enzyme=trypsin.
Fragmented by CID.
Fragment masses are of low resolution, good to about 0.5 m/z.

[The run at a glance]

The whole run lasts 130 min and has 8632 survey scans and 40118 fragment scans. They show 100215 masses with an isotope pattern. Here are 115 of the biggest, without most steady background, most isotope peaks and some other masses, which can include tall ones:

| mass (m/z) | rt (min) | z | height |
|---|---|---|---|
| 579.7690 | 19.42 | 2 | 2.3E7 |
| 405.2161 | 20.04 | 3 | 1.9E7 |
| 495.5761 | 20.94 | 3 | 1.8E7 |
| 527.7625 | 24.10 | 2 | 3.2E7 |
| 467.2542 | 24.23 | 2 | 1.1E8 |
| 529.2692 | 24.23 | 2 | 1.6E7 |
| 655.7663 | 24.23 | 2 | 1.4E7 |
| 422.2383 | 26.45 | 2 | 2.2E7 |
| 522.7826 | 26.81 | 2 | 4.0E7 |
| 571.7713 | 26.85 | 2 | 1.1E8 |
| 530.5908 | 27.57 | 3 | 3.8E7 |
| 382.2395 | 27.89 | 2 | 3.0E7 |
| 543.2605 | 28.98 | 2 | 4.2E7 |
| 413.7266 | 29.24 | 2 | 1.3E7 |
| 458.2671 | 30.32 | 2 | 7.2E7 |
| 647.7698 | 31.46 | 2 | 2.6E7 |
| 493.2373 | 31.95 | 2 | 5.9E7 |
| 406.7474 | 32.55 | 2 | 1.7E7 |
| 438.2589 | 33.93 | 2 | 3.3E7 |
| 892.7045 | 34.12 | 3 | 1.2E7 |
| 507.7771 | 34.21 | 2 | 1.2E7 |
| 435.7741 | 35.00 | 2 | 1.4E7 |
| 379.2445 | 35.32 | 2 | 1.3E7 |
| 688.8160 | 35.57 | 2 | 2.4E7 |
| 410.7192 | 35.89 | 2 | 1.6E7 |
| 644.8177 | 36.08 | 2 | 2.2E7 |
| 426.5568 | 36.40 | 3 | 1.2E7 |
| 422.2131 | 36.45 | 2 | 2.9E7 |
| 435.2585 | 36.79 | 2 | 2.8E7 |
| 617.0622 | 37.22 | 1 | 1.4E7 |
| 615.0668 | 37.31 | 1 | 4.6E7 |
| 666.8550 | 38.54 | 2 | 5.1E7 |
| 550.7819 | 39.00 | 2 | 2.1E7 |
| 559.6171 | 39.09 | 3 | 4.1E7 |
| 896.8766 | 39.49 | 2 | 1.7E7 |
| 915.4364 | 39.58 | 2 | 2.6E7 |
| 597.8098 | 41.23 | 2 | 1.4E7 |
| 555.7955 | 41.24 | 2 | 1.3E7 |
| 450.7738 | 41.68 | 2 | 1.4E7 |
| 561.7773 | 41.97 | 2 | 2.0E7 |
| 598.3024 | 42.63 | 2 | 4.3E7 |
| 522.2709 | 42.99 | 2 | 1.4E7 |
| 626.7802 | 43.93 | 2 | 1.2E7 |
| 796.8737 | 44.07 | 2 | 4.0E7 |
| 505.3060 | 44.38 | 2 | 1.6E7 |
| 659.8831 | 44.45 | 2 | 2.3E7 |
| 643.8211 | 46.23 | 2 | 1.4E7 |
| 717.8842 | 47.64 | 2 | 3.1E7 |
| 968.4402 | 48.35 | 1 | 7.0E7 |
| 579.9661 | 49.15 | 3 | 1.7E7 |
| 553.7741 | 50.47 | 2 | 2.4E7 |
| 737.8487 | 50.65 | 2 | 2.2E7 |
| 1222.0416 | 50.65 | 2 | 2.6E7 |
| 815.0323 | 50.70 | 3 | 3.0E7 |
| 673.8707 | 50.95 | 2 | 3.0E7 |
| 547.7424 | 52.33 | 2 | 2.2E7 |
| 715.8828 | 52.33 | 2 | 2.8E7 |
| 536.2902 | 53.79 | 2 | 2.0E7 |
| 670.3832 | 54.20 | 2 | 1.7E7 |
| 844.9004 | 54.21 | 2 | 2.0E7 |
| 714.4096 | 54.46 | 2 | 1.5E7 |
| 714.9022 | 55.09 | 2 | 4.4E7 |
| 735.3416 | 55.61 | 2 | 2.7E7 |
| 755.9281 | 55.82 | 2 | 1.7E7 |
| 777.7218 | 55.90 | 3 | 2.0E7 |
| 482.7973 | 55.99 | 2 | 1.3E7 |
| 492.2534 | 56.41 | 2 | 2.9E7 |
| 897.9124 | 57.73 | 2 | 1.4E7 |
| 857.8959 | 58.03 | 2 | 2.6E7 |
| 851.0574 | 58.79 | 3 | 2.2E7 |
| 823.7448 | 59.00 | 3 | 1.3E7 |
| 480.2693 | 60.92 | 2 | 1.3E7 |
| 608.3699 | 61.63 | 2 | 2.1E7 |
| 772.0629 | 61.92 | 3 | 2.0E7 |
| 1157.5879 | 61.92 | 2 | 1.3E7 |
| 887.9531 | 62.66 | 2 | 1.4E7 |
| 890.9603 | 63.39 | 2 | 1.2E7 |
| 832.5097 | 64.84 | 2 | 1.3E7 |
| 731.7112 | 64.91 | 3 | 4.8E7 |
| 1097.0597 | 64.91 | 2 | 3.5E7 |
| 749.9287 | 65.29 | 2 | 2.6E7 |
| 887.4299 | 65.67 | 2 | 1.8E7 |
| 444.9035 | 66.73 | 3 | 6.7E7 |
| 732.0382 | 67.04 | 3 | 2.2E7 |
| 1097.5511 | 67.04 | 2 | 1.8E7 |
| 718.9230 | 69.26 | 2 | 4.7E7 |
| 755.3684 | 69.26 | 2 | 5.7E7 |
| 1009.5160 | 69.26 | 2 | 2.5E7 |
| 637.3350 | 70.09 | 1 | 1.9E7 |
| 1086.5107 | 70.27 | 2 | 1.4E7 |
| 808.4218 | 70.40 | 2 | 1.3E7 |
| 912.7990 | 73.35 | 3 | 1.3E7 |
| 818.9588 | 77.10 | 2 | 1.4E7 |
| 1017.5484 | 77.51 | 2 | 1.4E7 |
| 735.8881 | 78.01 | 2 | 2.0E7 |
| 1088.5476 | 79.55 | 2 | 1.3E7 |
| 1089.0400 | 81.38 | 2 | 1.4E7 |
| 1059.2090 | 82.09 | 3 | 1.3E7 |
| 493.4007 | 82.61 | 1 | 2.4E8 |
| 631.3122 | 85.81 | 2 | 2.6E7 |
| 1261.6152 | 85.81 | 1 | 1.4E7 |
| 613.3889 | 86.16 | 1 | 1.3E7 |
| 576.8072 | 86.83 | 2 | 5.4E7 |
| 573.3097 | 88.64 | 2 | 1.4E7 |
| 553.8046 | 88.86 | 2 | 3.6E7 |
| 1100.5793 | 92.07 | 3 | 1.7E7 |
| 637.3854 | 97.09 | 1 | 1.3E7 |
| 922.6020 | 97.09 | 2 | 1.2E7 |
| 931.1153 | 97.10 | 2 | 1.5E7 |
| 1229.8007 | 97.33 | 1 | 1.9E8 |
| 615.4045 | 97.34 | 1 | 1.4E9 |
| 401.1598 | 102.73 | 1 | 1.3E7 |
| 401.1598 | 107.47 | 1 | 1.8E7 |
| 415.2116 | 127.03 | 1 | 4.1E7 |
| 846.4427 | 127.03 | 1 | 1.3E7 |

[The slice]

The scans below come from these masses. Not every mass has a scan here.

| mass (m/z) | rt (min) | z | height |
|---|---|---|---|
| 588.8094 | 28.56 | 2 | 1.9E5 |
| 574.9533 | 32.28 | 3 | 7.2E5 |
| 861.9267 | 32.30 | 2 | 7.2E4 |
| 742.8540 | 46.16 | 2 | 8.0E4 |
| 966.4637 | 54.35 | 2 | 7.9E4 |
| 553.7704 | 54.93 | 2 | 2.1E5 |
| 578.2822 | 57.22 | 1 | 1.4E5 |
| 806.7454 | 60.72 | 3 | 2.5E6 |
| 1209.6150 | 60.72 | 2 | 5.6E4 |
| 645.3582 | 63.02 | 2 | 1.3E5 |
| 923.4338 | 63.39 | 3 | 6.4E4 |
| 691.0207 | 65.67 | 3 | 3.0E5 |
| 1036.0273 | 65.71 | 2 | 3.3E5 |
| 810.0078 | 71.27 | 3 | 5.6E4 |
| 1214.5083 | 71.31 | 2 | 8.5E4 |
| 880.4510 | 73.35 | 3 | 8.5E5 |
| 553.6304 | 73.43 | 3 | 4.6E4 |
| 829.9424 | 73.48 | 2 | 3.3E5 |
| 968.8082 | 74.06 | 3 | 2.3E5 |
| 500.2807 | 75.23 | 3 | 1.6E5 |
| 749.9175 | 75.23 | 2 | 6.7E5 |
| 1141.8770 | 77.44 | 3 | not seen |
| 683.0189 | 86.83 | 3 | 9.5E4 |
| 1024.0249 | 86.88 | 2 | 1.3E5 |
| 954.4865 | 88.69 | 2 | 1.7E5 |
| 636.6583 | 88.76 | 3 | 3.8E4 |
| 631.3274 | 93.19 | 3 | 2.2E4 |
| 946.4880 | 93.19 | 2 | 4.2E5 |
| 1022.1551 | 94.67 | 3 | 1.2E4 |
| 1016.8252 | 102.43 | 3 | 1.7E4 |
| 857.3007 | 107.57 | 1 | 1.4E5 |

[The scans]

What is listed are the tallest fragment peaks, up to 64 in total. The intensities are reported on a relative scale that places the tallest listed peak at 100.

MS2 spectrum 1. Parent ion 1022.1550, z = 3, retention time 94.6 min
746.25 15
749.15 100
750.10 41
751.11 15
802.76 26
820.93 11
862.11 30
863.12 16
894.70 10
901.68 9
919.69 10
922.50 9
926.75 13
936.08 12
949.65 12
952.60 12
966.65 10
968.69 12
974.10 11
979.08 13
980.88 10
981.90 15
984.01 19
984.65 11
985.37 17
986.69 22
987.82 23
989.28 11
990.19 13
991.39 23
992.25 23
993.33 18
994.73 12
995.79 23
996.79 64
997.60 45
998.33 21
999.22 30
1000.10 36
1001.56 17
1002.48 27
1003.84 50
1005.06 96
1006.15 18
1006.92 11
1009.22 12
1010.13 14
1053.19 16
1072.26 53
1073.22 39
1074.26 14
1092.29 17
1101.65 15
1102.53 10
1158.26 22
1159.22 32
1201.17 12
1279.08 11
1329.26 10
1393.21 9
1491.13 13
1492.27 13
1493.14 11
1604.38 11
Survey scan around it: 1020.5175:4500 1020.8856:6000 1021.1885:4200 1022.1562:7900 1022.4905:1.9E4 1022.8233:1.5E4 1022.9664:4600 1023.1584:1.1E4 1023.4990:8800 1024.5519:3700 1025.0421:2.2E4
Ranking: {"TLC[+57.0215]EDSDPM[+15.9949]DVLVLMQEPILPGC[+57.0215]FLR": "high, 85%"}
What each peak is: 746.25 [b13²⁺], 749.15 [y6], 750.10 [y6 iso1], 802.76 [b14²⁺], 820.93 [b7], 862.11 [y7], 863.12 [y7 iso1], 987.82 [b17-H2O²⁺], 996.79 [b17²⁺], 1000.10 [y17²⁺], 1072.26 [y9], 1073.22 [y9 iso1], 1101.65 [b19²⁺], 1158.26 [b20²⁺], 1279.08 [b11], 1329.26 [y11], 1604.38 [b14]

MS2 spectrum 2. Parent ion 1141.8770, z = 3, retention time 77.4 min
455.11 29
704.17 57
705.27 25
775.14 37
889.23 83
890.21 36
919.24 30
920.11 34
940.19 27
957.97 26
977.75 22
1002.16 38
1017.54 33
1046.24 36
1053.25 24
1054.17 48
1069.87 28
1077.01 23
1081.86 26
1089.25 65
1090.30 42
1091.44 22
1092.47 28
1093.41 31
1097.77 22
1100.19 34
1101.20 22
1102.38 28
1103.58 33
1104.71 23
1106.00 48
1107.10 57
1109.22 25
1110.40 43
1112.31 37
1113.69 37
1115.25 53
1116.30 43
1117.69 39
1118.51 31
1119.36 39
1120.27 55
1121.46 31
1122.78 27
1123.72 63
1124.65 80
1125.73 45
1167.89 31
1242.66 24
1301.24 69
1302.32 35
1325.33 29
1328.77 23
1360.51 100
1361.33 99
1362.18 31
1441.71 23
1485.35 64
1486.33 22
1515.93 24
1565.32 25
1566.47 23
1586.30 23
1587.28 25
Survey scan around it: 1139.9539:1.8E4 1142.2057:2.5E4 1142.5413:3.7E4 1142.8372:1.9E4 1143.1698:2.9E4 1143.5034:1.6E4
Ranking: {"NAIGVSPVSDPEGTFDPC[+57.0215]YEAGASLNAPDVVFK": "high, 90%"}
What each peak is: 455.11 [b5], 704.17 [y6], 705.27 [y6 iso1], 775.14 [y7], 889.23 [y8], 890.21 [y8 iso1], 919.24 [y17²⁺], 940.19 [b10], 1089.25 [y10], 1090.30 [y10 iso1], 1103.58 [b21²⁺], 1167.89 [b23²⁺], 1242.66 [y23²⁺], 1325.33 [b26²⁺], 1360.51 [b27²⁺], 1441.71 [y27²⁺], 1485.35 [y28²⁺], 1515.93 [b30²⁺], 1565.32 [b31²⁺]

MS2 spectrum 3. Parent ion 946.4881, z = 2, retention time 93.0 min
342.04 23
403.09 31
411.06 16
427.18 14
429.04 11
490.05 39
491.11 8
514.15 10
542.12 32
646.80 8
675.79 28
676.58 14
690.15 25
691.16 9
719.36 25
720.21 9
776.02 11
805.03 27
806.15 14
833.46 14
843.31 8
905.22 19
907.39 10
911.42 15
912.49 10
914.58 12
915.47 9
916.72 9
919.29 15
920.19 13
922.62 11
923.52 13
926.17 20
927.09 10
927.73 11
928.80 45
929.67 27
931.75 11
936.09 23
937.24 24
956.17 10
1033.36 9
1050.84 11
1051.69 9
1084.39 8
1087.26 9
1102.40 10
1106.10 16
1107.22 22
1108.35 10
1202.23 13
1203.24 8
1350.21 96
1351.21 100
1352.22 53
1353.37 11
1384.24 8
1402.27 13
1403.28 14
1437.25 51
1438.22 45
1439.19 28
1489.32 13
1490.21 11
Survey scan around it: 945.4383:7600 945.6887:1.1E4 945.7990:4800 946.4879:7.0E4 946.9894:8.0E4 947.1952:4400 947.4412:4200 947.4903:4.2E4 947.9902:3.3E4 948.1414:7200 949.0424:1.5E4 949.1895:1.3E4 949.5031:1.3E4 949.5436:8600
Ranking: {"LLDISPFGLMDSLSPMR": "very high, 99%"}
What each peak is: 342.04 [b3], 403.09 [y3], 427.18 [a4], 490.05 [y4], 491.11 [y4 iso1], 514.15 [a5], 542.12 [b5], 675.79 [y12²⁺], 690.15 [y6], 691.16 [y6 iso1], 719.36 [y13²⁺], 805.03 [y7], 806.15 [y7 iso1], 833.46 [y15²⁺], 843.31 [b8], 936.09 [y8], 937.24 [prec-H2O²⁺], 956.17 [b9], 1087.26 [b10], 1106.10 [y10], 1202.23 [b11], 1203.24 [b11 iso1], 1350.21 [y12], 1351.21 [y12 iso1], 1437.25 [y13], 1438.22 [y13 iso1], 1489.32 [b14], 1490.21 [b14 iso1]

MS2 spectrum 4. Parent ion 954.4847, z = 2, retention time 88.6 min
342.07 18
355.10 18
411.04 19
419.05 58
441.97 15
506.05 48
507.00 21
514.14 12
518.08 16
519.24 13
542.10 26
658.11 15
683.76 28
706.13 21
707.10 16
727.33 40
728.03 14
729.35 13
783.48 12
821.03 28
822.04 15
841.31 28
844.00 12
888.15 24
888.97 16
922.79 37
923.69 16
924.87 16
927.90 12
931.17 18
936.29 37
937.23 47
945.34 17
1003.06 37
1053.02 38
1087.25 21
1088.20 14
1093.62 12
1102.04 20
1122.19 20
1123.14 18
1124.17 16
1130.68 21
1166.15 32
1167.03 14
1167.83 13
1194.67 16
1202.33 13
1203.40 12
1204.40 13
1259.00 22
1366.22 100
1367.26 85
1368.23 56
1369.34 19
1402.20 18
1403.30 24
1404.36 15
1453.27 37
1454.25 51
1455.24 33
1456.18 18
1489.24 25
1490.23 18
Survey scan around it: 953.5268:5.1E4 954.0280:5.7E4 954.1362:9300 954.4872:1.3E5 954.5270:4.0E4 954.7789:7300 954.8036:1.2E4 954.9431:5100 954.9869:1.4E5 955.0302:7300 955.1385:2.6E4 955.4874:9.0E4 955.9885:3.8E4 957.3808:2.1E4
Relative to scan 3, the neutral mass is about 15.99 Da heavier. Shared peaks include that scan's b3, b5, b10 and b11. Shifted by that mass, divided by the ion's charge: scan 3's y3 to 419.05, y4 to 506.05, y6 to 706.13, y10 to 1122.19, y12²⁺ to 683.76.
Ranking: {"LLDISPFGLMDSLSPM[+15.9949]R": "very high, 99%"}
What each peak is: 342.07 [b3], 419.05 [y3], 506.05 [y4], 507.00 [y4 iso1], 514.14 [a5], 542.10 [b5], 683.76 [y12²⁺], 706.13 [y6], 727.33 [y13²⁺], 841.31 [y15²⁺], 945.34 [prec-H2O²⁺], 1087.25 [b10], 1088.20 [b10 iso1], 1122.19 [y10], 1123.14 [y10 iso1], 1202.33 [b11], 1203.40 [b11 iso1]

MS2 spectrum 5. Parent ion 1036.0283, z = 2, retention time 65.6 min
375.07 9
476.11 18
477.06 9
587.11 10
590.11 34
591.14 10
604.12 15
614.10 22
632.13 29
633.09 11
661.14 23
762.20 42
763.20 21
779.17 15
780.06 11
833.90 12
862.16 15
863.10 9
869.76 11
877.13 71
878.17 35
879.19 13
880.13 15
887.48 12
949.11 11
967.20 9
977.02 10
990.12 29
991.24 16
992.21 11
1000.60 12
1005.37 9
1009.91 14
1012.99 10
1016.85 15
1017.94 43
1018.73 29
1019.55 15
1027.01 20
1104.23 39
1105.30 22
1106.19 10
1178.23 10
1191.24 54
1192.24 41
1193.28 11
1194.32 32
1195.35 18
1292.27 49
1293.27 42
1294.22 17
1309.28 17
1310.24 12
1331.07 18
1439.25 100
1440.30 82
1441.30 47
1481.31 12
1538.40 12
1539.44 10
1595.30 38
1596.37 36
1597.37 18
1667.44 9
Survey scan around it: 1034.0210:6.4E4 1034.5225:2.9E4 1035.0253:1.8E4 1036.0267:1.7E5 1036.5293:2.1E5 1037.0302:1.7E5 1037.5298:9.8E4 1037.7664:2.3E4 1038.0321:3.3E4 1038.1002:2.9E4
Ranking: {"YGLAAGVFTSNIDTANTLSR": "very high, 99%"}
What each peak is: 375.07 [y3], 476.11 [y4 or b5], 590.11 [y5], 591.14 [y5 iso1], 604.12 [a7], 614.10 [b7-H2O], 632.13 [b7], 633.09 [b7 iso1], 661.14 [y6], 762.20 [y7], 763.20 [y7 iso1], 779.17 [b8], 833.90 [y16²⁺], 862.16 [b9-H2O], 863.10 [b9-H2O iso1], 877.13 [y8], 878.17 [y8 iso1], 880.13 [b9], 949.11 [b10-H2O], 967.20 [b10], 990.12 [y9], 991.24 [y9 iso1], 1027.01 [prec-H2O²⁺], 1104.23 [y10], 1105.30 [y10 iso1], 1191.24 [y11], 1192.24 [y11 iso1], 1194.32 [b12], 1195.35 [b12 iso1], 1292.27 [y12], 1293.27 [y12 iso1], 1309.28 [b13], 1310.24 [b13 iso1], 1439.25 [y13], 1440.30 [y13 iso1], 1481.31 [b15], 1538.40 [y14], 1539.44 [y14 iso1]

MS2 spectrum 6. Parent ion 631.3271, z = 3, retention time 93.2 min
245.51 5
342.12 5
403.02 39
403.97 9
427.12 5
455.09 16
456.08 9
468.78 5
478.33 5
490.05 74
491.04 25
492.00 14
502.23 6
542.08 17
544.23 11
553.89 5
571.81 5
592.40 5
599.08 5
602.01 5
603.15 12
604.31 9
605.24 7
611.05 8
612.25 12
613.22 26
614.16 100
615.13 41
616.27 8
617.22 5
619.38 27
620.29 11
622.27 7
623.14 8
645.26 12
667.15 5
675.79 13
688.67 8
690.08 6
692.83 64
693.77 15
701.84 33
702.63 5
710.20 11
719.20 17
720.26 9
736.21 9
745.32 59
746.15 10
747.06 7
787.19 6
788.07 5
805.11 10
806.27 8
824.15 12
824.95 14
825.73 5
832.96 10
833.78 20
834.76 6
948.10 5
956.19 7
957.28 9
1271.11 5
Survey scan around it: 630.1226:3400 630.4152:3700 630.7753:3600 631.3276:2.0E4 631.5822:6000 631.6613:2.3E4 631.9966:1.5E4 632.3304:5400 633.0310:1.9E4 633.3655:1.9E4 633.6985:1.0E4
Same neutral mass as scan 3, at another charge and at about the same time. Recurring here: scan 3's b5, y3, y4, y6, y7, y12²⁺, y13²⁺ and y15²⁺.
Ranking: {"LLDISPFGLMDSLSPMR": "very high, 99%"}
What each peak is: 245.51 [y4²⁺], 342.12 [b3], 403.02 [y3], 403.97 [y3 iso1], 427.12 [a4], 455.09 [b4], 468.78 [y8²⁺], 490.05 [y4], 491.04 [y4 iso1], 542.08 [b5], 544.23 [b10²⁺], 553.89 [y10²⁺], 603.15 [y5], 645.26 [b12²⁺], 675.79 [y12²⁺], 690.08 [y6], 692.83 [b13-H2O²⁺], 701.84 [b13²⁺], 710.20 [y13-H2O²⁺], 719.20 [y13²⁺], 736.21 [b14-H2O²⁺], 745.32 [b14²⁺], 787.19 [y7-H2O], 805.11 [y7], 833.78 [y15²⁺]

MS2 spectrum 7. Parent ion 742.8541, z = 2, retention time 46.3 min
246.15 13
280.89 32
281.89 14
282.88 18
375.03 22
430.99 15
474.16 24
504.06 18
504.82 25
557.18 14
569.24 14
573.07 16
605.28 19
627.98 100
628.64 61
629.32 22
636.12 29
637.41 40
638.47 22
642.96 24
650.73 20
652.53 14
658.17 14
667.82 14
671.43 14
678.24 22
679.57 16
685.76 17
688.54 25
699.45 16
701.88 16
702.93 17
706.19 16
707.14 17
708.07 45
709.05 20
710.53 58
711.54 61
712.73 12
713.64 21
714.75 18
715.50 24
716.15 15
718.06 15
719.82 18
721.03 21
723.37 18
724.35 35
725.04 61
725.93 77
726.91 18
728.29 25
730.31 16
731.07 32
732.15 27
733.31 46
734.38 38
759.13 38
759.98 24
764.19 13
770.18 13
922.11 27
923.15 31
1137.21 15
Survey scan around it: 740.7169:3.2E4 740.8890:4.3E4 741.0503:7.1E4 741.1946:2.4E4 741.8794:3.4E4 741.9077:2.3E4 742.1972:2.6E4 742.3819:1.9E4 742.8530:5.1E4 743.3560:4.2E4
Ranking: {"EAFSQYGEVVEAR": "moderate, 70%"}
What each peak is: 246.15 [y2], 375.03 [y3], 474.16 [y4], 569.24 [y10²⁺], 573.07 [y5], 678.24 [y12²⁺], 708.07 [b6-H2O], 725.93 [b6], 726.91 [b6 iso1], 759.13 [y7], 759.98 [y7 iso1], 922.11 [y8], 1137.21 [y10]

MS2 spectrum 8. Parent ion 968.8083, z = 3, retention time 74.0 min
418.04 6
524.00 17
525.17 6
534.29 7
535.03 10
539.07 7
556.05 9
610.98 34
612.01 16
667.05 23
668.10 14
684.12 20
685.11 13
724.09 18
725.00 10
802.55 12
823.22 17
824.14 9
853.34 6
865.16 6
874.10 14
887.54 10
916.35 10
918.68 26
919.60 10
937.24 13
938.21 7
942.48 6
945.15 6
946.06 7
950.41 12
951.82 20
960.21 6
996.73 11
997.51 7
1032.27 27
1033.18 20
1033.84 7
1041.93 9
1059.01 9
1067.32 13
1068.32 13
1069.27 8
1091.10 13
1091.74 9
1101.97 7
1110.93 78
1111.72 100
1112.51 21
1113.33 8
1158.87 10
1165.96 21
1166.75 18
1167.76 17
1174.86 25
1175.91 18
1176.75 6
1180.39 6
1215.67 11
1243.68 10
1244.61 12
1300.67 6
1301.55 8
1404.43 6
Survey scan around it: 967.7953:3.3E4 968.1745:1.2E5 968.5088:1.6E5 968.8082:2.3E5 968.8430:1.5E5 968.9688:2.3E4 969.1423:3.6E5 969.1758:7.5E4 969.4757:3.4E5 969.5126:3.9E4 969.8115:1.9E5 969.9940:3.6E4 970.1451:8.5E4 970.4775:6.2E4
Ranking: {"WGVNVQPYSGSPANFAAYTAVLSPHDR": "high, 90%"}
What each peak is: 524.00 [y4], 525.17 [y4 iso1], 556.05 [b5], 610.98 [y5], 612.01 [y5 iso1], 667.05 [b6-NH3], 684.12 [b6], 724.09 [y6], 725.00 [y6 iso1], 802.55 [b15²⁺], 823.22 [y7], 824.14 [y7 iso1], 874.10 [b17²⁺], 937.24 [y18²⁺], 996.73 [b19-H2O²⁺], 1032.27 [b20-H2O²⁺], 1091.10 [b21²⁺], 1101.97 [y21-H2O²⁺], 1110.93 [y21²⁺], 1165.96 [y22-H2O²⁺], 1174.86 [y22²⁺], 1300.67 [y12]

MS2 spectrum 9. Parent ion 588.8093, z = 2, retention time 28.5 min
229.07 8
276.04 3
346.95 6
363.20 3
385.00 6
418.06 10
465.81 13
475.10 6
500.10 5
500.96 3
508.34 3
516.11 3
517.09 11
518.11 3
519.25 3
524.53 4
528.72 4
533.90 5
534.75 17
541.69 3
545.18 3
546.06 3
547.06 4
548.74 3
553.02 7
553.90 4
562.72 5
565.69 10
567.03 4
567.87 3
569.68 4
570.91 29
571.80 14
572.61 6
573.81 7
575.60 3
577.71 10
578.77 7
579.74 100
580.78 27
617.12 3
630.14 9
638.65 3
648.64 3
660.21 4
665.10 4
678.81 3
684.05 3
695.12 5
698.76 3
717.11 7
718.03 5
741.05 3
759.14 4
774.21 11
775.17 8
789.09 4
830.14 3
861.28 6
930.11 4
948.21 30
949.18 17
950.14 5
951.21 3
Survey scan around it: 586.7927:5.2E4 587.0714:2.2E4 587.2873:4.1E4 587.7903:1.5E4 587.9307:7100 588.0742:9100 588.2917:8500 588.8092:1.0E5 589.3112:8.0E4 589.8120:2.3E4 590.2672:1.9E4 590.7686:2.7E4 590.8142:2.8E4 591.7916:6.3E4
Ranking: {"IDSSGSIVAAEK": "very high, 99%"}
What each peak is: 229.07 [b2], 276.04 [y2], 346.95 [y3], 385.00 [b4-H2O], 418.06 [y4], 500.10 [y5-NH3], 517.09 [y5], 518.11 [y5 iso1], 547.06 [b6], 579.74 [prec-H2O²⁺], 630.14 [y6], 660.21 [b7], 717.11 [y7], 759.14 [b8], 774.21 [y8], 830.14 [b9], 861.28 [y9], 948.21 [y10], 949.18 [y10 iso1]

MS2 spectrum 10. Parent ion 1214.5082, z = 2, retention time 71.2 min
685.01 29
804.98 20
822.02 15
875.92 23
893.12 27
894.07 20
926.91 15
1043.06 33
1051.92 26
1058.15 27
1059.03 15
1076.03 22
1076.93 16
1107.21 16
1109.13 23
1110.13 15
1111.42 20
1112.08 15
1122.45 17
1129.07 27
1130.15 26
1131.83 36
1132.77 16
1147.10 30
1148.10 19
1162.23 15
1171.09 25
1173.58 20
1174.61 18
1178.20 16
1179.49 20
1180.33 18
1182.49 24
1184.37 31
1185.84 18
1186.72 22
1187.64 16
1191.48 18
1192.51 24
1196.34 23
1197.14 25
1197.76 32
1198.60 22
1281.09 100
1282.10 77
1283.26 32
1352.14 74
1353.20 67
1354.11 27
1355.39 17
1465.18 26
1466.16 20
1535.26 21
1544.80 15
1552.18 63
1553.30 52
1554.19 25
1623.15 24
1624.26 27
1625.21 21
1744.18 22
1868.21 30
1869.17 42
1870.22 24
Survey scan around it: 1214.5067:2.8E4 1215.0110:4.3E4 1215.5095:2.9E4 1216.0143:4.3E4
Ranking: {"SEDEVGGMASLAGDTDAHPYVC[+57.0215]F": "very high, 99%"}
What each peak is: 685.01 [y5], 804.98 [b8], 822.02 [y6], 875.92 [b9], 893.12 [y7], 1058.15 [b11-H2O], 1059.03 [b11-H2O iso1], 1076.03 [b11], 1076.93 [b11 iso1], 1109.13 [y9], 1110.13 [y9 iso1], 1129.07 [b12-H2O], 1131.83 [b22²⁺], 1147.10 [b12], 1148.10 [b12 iso1], 1281.09 [y11], 1282.10 [y11 iso1], 1352.14 [y12], 1353.20 [y12 iso1], 1465.18 [y13], 1466.16 [y13 iso1], 1535.26 [b16], 1552.18 [y14], 1553.30 [y14 iso1]

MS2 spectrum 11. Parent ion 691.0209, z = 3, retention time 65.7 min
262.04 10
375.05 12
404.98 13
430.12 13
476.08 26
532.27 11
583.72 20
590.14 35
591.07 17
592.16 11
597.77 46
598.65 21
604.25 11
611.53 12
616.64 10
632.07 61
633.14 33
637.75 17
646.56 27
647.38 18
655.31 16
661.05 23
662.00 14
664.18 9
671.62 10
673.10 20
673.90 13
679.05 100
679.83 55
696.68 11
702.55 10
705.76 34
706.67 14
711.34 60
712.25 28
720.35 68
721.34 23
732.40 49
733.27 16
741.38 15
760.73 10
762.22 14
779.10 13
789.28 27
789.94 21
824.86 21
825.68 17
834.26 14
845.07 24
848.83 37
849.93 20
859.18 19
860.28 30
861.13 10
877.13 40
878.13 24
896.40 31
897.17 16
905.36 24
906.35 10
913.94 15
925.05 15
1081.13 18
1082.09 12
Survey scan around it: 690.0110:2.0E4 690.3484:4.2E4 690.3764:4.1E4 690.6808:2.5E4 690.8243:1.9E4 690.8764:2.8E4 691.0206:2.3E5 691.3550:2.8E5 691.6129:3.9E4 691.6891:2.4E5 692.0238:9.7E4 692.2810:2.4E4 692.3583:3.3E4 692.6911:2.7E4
Same neutral mass as scan 5, in a different charge state and at about the same time. The peaks in common include that scan's b7, b8, y3, y5, y6, y7 and y8.
Ranking: {"YGLAAGVFTSNIDTANTLSR": "very high, 99%"}
What each peak is: 262.04 [y2], 375.05 [y3], 404.98 [b4], 476.08 [y4 or b5], 590.14 [y5], 591.07 [y5 iso1], 597.77 [b12²⁺], 632.07 [b7], 633.14 [b7 iso1], 655.31 [b13²⁺], 661.05 [y6], 705.76 [b14²⁺], 720.35 [y13²⁺], 732.40 [b15-H2O²⁺], 741.38 [b15²⁺], 762.22 [y7], 779.10 [b8], 789.28 [b16-H2O²⁺ or y15-H2O²⁺], 848.83 [b17²⁺], 859.18 [y8-H2O], 860.28 [y8-NH3 or y17-H2O²⁺], 877.13 [y8], 878.13 [y8 iso1], 896.40 [b18-H2O²⁺], 905.36 [b18²⁺], 1081.13 [b11], 1082.09 [b11 iso1]

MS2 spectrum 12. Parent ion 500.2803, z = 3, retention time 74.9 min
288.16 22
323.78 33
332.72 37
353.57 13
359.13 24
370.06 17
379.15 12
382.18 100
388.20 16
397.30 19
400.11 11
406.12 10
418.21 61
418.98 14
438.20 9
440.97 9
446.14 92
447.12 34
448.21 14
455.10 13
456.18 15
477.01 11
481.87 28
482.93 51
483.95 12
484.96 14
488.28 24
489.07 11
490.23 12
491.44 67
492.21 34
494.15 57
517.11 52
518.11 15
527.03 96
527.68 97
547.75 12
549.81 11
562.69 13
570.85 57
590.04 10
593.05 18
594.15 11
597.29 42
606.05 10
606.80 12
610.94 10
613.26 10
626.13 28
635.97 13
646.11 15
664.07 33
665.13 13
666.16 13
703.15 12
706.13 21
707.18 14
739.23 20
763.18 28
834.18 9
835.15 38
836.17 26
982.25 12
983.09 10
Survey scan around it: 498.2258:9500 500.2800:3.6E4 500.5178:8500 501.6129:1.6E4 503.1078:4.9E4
Ranking: {"IPEGPVLEFASALR": "very high, 99%"}
What each peak is: 288.16 [y2], 332.72 [y6²⁺], 353.57 [b7²⁺], 359.13 [y3], 379.15 [b4-H2O], 418.21 [b8²⁺], 446.14 [y4], 447.12 [y4 iso1], 491.44 [b9²⁺], 517.11 [y5], 518.11 [y5 iso1], 527.68 [b10²⁺], 570.85 [b11²⁺], 593.05 [b6], 597.29 [b12-H2O²⁺], 664.07 [y6], 665.13 [y6 iso1], 706.13 [b7], 835.15 [b8], 836.17 [b8 iso1], 982.25 [b9]

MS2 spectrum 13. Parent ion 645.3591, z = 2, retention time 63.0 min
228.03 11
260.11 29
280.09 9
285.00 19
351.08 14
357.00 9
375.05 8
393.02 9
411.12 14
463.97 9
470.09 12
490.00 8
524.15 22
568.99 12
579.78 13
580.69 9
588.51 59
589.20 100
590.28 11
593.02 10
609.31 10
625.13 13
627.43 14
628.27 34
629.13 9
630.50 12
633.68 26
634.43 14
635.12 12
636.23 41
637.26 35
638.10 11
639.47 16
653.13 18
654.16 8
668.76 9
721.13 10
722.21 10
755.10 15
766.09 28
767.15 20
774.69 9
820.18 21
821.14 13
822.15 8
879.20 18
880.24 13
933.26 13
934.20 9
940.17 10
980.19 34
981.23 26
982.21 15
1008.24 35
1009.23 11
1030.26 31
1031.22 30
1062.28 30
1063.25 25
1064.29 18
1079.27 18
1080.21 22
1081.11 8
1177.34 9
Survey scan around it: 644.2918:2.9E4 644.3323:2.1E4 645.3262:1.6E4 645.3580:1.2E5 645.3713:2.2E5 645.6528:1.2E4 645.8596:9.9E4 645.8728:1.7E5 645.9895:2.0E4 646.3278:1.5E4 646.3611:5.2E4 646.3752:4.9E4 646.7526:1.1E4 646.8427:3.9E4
Ranking: {"VQEIVQEIFGK": "very high, 99%"}
What each peak is: 228.03 [b2], 351.08 [y3], 357.00 [b3], 470.09 [b4], 636.23 [prec-H2O²⁺], 1062.28 [y9], 1063.25 [y9 iso1]

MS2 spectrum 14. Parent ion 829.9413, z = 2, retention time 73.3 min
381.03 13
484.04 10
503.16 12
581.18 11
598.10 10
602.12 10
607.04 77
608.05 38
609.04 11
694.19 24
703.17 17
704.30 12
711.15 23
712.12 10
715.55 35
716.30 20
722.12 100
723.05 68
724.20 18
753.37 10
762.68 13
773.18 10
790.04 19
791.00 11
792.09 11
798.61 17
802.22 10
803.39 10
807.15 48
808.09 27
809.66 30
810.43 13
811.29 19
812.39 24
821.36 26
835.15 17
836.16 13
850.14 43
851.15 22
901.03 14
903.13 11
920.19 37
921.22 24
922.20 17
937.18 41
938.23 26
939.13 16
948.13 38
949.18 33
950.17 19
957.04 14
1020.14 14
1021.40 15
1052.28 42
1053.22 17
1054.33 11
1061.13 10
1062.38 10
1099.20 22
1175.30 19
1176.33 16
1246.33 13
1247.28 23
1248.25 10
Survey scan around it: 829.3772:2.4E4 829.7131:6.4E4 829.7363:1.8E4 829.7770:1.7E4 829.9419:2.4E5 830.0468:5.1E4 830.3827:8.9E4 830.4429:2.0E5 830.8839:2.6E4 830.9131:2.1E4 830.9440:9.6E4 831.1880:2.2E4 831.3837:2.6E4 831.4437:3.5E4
Ranking: {"NANLANLLIDPEFSK": "very high, 99%"}
What each peak is: 381.03 [y3], 484.04 [b5], 598.10 [b6], 607.04 [y5], 608.05 [y5 iso1], 694.19 [b7-NH3], 711.15 [b7], 712.12 [b7 iso1], 722.12 [y6], 807.15 [b8-NH3], 808.09 [b8-NH3 iso1], 835.15 [y7], 937.18 [b9], 938.23 [b9 iso1], 948.13 [y8], 1052.28 [b10], 1053.22 [b10 iso1], 1175.30 [y10], 1176.33 [y10 iso1], 1246.33 [y11]

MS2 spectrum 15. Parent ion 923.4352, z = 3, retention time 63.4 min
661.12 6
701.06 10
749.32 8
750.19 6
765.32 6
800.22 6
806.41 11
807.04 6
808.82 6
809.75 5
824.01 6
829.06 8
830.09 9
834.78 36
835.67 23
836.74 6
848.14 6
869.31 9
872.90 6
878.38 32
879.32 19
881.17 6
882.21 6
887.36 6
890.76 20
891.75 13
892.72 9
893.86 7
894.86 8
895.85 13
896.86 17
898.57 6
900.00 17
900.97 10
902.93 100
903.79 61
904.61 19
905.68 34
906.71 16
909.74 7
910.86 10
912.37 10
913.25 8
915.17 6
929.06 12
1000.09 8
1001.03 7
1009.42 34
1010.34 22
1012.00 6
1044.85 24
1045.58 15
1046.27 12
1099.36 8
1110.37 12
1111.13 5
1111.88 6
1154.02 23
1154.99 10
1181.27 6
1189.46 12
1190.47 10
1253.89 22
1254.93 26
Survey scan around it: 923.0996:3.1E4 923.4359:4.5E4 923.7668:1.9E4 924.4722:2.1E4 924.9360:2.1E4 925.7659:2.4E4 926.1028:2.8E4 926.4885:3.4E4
Ranking: {"FLEASMAYVSGNPIM[+15.9949]TDKEYDELK with an M+1 precursor": "very high, 99%"}
What each peak is: 701.06 [y11²⁺], 749.32 [y12²⁺], 806.41 [y13²⁺], 834.78 [y14²⁺], 878.38 [y15²⁺], 1009.42 [y17²⁺], 1044.85 [y18²⁺], 1110.37 [y19²⁺], 1154.02 [y20²⁺], 1189.46 [y21²⁺], 1254.93 [b22²⁺]

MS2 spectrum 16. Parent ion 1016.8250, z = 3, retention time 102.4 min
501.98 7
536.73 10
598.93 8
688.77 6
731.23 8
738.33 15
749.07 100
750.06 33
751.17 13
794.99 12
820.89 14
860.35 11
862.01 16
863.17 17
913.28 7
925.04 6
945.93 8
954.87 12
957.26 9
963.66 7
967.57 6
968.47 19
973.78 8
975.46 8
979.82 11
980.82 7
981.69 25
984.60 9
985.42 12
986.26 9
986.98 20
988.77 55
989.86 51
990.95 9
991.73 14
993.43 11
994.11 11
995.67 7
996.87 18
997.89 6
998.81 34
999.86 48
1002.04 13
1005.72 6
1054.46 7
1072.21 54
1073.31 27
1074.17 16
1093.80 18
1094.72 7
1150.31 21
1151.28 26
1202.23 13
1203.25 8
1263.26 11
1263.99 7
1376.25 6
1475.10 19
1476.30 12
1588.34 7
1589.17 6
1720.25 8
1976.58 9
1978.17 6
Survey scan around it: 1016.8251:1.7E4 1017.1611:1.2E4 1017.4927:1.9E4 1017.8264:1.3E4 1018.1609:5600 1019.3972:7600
Against scan 1, the neutral mass is about 15.99 Da lighter. The peaks in common include that scan's b7, y6, y7 and y9. Moved by the same mass, divided by the ion's charge: scan 1's b11 to 1263.26, b13²⁺ to 738.33, b14 to 1588.34, b14²⁺ to 794.99, b17²⁺ to 988.77.
Ranking: {"TLC[+57.0215]EDSDPMDVLVLMQEPILPGC[+57.0215]FLR": "high, 90%"}
What each peak is: 536.73 [y9²⁺], 738.33 [b13²⁺], 749.07 [y6], 750.06 [y6 iso1], 794.99 [b14²⁺], 820.89 [b7], 860.35 [b15²⁺], 862.01 [y7], 957.26 [y8-H2O], 975.46 [y8], 979.82 [b17-H2O²⁺], 988.77 [b17²⁺], 991.73 [y17-NH3²⁺ or y17-H2O²⁺], 1054.46 [y9-H2O], 1072.21 [y9], 1073.31 [y9 iso1], 1093.80 [b19²⁺], 1150.31 [b20²⁺], 1263.26 [b11], 1263.99 [y22-H2O²⁺], 1376.25 [b12], 1588.34 [b14], 1589.17 [b14 iso1], 1976.58 [b17]

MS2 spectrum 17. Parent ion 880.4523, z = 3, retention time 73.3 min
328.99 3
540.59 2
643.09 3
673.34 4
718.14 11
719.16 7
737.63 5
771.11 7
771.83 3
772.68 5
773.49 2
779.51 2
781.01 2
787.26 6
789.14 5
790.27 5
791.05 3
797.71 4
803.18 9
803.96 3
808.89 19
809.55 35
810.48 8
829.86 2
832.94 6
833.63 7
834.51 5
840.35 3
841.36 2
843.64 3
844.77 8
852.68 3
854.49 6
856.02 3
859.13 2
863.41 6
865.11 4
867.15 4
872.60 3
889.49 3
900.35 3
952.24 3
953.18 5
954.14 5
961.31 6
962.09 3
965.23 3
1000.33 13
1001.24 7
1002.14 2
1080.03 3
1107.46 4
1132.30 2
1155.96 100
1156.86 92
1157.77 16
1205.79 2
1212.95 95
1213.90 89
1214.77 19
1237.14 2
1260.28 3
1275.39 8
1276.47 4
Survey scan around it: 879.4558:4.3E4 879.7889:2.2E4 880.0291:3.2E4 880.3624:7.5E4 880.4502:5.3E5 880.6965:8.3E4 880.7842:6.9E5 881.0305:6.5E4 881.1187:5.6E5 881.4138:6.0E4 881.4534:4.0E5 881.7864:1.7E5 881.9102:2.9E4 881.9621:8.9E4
Ranking: {"TLNPDVAELIGEHGIQAYPFTPEK": "high, 90%"}
What each peak is: 718.14 [y6], 803.18 [y22-H2O³⁺], 809.55 [y22³⁺], 840.35 [b8], 863.41 [y7-H2O], 965.23 [y17²⁺], 1000.33 [y18²⁺], 1155.96 [y21²⁺], 1212.95 [y22²⁺]

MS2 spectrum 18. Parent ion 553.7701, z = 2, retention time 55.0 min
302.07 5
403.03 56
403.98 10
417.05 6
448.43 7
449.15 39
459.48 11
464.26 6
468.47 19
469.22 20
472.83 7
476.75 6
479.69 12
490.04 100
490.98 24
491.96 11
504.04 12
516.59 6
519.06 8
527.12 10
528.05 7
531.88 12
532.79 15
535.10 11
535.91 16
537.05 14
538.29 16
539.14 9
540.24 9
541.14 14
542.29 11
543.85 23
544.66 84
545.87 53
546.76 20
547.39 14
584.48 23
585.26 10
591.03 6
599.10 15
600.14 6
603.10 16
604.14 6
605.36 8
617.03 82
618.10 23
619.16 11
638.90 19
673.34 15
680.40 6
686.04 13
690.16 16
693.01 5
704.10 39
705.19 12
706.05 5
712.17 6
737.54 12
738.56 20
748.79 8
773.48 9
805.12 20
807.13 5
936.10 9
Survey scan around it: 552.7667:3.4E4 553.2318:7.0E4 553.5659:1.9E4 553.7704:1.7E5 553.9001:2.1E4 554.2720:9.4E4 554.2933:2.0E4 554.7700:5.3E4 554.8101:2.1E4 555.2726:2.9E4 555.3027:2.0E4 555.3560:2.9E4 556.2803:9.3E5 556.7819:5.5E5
Against scan 6, this peptide measures about 785.43 Da lighter. Recurring here: that scan's y3, y4, y5, y6, y7 and y8²⁺.
Ranking: {"GLMDSLSPMR": "very high, 99%"}
What each peak is: 403.03 [y3], 403.98 [y3 iso1], 417.05 [b4], 468.47 [y8²⁺], 490.04 [y4], 490.98 [y4 iso1], 504.04 [b5], 544.66 [prec-H2O²⁺], 599.10 [b6-H2O], 600.14 [b6-H2O iso1], 603.10 [y5], 604.14 [y5 iso1], 617.03 [b6], 618.10 [b6 iso1], 686.04 [b7-H2O], 690.16 [y6], 704.10 [b7], 705.19 [b7 iso1], 805.12 [y7], 936.10 [y8]

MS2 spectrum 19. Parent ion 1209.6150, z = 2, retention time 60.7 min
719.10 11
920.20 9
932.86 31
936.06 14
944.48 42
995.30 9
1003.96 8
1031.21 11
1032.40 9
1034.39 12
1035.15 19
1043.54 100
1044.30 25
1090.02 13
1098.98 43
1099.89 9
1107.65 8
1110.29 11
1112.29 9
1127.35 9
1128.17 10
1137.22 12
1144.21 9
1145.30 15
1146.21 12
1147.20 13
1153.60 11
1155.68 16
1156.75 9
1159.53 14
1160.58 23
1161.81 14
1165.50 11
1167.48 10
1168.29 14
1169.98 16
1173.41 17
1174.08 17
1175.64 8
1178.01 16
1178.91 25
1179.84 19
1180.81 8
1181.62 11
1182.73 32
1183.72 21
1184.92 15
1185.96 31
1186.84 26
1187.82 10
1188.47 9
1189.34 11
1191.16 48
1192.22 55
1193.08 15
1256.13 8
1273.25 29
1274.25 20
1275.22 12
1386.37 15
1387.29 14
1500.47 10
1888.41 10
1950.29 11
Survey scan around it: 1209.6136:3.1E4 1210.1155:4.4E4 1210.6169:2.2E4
Ranking: {"GFQPTPYQLLGGGANVVNHGYTK": "high, 90%"}
What each peak is: 944.48 [y18²⁺], 995.30 [y19²⁺], 1043.54 [y20²⁺], 1107.65 [y21²⁺], 1159.53 [y11]

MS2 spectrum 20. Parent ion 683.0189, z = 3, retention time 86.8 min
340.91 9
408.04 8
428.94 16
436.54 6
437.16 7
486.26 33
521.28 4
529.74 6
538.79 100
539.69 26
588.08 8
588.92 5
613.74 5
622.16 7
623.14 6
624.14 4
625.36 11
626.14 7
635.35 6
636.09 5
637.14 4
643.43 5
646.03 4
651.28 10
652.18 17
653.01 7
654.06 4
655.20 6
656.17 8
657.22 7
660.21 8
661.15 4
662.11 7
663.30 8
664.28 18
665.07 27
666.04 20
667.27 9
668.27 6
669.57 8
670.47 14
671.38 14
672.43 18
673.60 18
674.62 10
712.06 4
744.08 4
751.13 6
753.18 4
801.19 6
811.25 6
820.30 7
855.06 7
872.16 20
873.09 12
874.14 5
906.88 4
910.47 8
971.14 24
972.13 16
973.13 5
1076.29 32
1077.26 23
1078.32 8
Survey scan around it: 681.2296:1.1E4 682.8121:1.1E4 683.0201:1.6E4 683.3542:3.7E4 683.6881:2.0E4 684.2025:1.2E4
Ranking: {"NLEEALMAVPDLETINFK": "very high, 99%"}
What each peak is: 408.04 [y3], 486.26 [b9²⁺], 521.28 [y4], 538.79 [y9²⁺], 588.08 [y10²⁺], 622.16 [y5], 652.18 [b6-H2O], 751.13 [y6], 801.19 [b7], 820.30 [b15²⁺], 872.16 [b8], 873.09 [b8 iso1], 910.47 [y16²⁺], 971.14 [b9], 972.13 [b9 iso1], 1076.29 [y9], 1077.26 [y9 iso1]

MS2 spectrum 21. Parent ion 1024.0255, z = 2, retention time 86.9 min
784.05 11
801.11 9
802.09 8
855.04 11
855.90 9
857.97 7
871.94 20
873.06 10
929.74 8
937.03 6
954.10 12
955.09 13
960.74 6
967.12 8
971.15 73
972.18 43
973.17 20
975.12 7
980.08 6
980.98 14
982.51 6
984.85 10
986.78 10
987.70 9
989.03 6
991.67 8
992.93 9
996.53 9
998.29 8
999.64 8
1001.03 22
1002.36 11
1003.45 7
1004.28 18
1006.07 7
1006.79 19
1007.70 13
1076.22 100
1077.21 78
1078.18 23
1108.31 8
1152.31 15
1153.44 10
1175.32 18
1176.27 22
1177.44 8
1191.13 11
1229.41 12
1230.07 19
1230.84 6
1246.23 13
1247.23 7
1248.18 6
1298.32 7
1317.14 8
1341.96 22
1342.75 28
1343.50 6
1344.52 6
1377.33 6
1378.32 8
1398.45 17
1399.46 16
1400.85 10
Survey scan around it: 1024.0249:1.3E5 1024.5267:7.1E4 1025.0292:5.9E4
Same neutral mass as scan 20, at another charge and at about the same time. Shared peaks include that scan's b7, b8, b9 and y9.
Ranking: {"NLEEALMAVPDLETINFK": "high, 90%"}
What each peak is: 784.05 [b7-NH3], 801.11 [b7], 855.04 [b8-NH3], 871.94 [b8], 873.06 [b8 iso1], 954.10 [b9-NH3], 971.15 [b9], 972.18 [b9 iso1], 1076.22 [y9], 1077.21 [y9 iso1], 1175.32 [y10], 1246.23 [y11], 1247.23 [y11 iso1], 1377.33 [y12]

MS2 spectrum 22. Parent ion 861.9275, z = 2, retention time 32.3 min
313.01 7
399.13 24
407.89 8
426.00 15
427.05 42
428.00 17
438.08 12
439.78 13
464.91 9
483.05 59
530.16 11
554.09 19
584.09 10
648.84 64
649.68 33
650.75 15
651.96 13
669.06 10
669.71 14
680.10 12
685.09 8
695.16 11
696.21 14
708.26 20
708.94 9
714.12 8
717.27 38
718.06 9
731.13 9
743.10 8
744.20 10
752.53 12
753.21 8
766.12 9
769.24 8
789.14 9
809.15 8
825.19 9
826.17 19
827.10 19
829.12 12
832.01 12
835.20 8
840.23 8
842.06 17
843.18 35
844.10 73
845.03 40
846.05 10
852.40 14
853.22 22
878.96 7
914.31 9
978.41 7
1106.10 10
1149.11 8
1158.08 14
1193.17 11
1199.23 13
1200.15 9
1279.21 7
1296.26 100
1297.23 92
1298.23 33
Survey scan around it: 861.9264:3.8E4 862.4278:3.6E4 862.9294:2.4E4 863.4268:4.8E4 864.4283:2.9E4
Ranking: {"AFAHPPEELNSPASQK": "very high, 99%"}
What each peak is: 427.05 [b4], 428.00 [b4 iso1], 530.16 [y5], 648.84 [y12²⁺], 714.12 [y7-NH3], 717.27 [y13²⁺], 731.13 [y7], 752.53 [y14²⁺], 826.17 [y15²⁺ or y8-H2O], 844.10 [y8], 845.03 [y8 iso1], 878.96 [b8], 1106.10 [b10], 1193.17 [b11], 1199.23 [y11], 1200.15 [y11 iso1], 1279.21 [y12-NH3], 1296.26 [y12], 1297.23 [y12 iso1]

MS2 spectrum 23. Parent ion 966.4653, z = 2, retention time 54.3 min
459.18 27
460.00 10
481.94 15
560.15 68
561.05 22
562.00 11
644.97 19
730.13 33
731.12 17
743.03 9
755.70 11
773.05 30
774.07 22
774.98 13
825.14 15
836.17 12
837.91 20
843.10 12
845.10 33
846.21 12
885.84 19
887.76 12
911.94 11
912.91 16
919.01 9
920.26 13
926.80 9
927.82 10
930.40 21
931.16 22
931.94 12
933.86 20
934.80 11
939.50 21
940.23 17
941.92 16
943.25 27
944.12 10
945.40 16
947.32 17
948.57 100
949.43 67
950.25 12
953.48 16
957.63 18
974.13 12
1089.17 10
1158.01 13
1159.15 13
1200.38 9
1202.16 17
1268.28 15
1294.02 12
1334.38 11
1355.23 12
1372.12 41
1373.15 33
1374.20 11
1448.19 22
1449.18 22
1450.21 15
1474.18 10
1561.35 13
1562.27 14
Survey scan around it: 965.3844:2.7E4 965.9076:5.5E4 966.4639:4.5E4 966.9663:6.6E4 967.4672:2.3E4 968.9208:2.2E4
Ranking: {"GTVIIDDEDEDGITGNLR": "very high, 99%"}
What each peak is: 459.18 [y4], 460.00 [y4 iso1], 560.15 [y5], 561.05 [y5 iso1], 730.13 [y7], 731.12 [y7 iso1], 825.14 [b8-H2O], 843.10 [b8], 845.10 [y8], 846.21 [y8 iso1], 940.23 [b9-H2O], 974.13 [y9], 1089.17 [y10], 1202.16 [b11], 1372.12 [b13], 1373.15 [b13 iso1], 1448.19 [y13], 1449.18 [y13 iso1], 1561.35 [y14], 1562.27 [y14 iso1]

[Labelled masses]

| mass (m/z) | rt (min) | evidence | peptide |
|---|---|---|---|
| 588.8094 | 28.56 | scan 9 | IDSSGSIVAAEK |
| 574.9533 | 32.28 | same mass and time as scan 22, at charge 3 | AFAHPPEELNSPASQK |
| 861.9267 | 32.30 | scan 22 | AFAHPPEELNSPASQK |
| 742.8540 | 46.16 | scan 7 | EAFSQYGEVVEAR (uncertain) |
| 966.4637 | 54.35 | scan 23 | GTVIIDDEDEDGITGNLR |
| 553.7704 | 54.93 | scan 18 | GLMDSLSPMR |
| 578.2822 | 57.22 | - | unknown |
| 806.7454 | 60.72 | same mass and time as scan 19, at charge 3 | GFQPTPYQLLGGGANVVNHGYTK |
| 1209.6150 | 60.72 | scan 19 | GFQPTPYQLLGGGANVVNHGYTK |
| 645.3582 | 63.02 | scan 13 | VQEIVQEIFGK |
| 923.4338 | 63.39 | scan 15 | FLEASMAYVSGNPIM[+15.9949]TDKEYDELK with an M+1 precursor |
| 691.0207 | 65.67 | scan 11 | YGLAAGVFTSNIDTANTLSR |
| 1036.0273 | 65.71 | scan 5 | YGLAAGVFTSNIDTANTLSR |
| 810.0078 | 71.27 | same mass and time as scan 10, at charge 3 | SEDEVGGMASLAGDTDAHPYVC[+57.0215]F |
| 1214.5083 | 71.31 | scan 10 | SEDEVGGMASLAGDTDAHPYVC[+57.0215]F |
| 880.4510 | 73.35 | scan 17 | TLNPDVAELIGEHGIQAYPFTPEK |
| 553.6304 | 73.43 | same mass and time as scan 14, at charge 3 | NANLANLLIDPEFSK |
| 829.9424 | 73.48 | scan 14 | NANLANLLIDPEFSK |
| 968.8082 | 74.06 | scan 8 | WGVNVQPYSGSPANFAAYTAVLSPHDR |
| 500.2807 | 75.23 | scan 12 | IPEGPVLEFASALR |
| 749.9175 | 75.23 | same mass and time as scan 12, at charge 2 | IPEGPVLEFASALR |
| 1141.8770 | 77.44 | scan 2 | NAIGVSPVSDPEGTFDPC[+57.0215]YEAGASLNAPDVVFK |
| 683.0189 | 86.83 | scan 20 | NLEEALMAVPDLETINFK |
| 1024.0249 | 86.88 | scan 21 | NLEEALMAVPDLETINFK |
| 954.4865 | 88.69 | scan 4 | LLDISPFGLMDSLSPM[+15.9949]R |
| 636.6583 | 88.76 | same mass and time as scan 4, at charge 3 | LLDISPFGLMDSLSPM[+15.9949]R |
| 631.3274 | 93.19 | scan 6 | LLDISPFGLMDSLSPMR |
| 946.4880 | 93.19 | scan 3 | LLDISPFGLMDSLSPMR |
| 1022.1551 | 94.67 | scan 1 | TLC[+57.0215]EDSDPM[+15.9949]DVLVLMQEPILPGC[+57.0215]FLR |
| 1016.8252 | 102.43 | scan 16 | TLC[+57.0215]EDSDPMDVLVLMQEPILPGC[+57.0215]FLR |
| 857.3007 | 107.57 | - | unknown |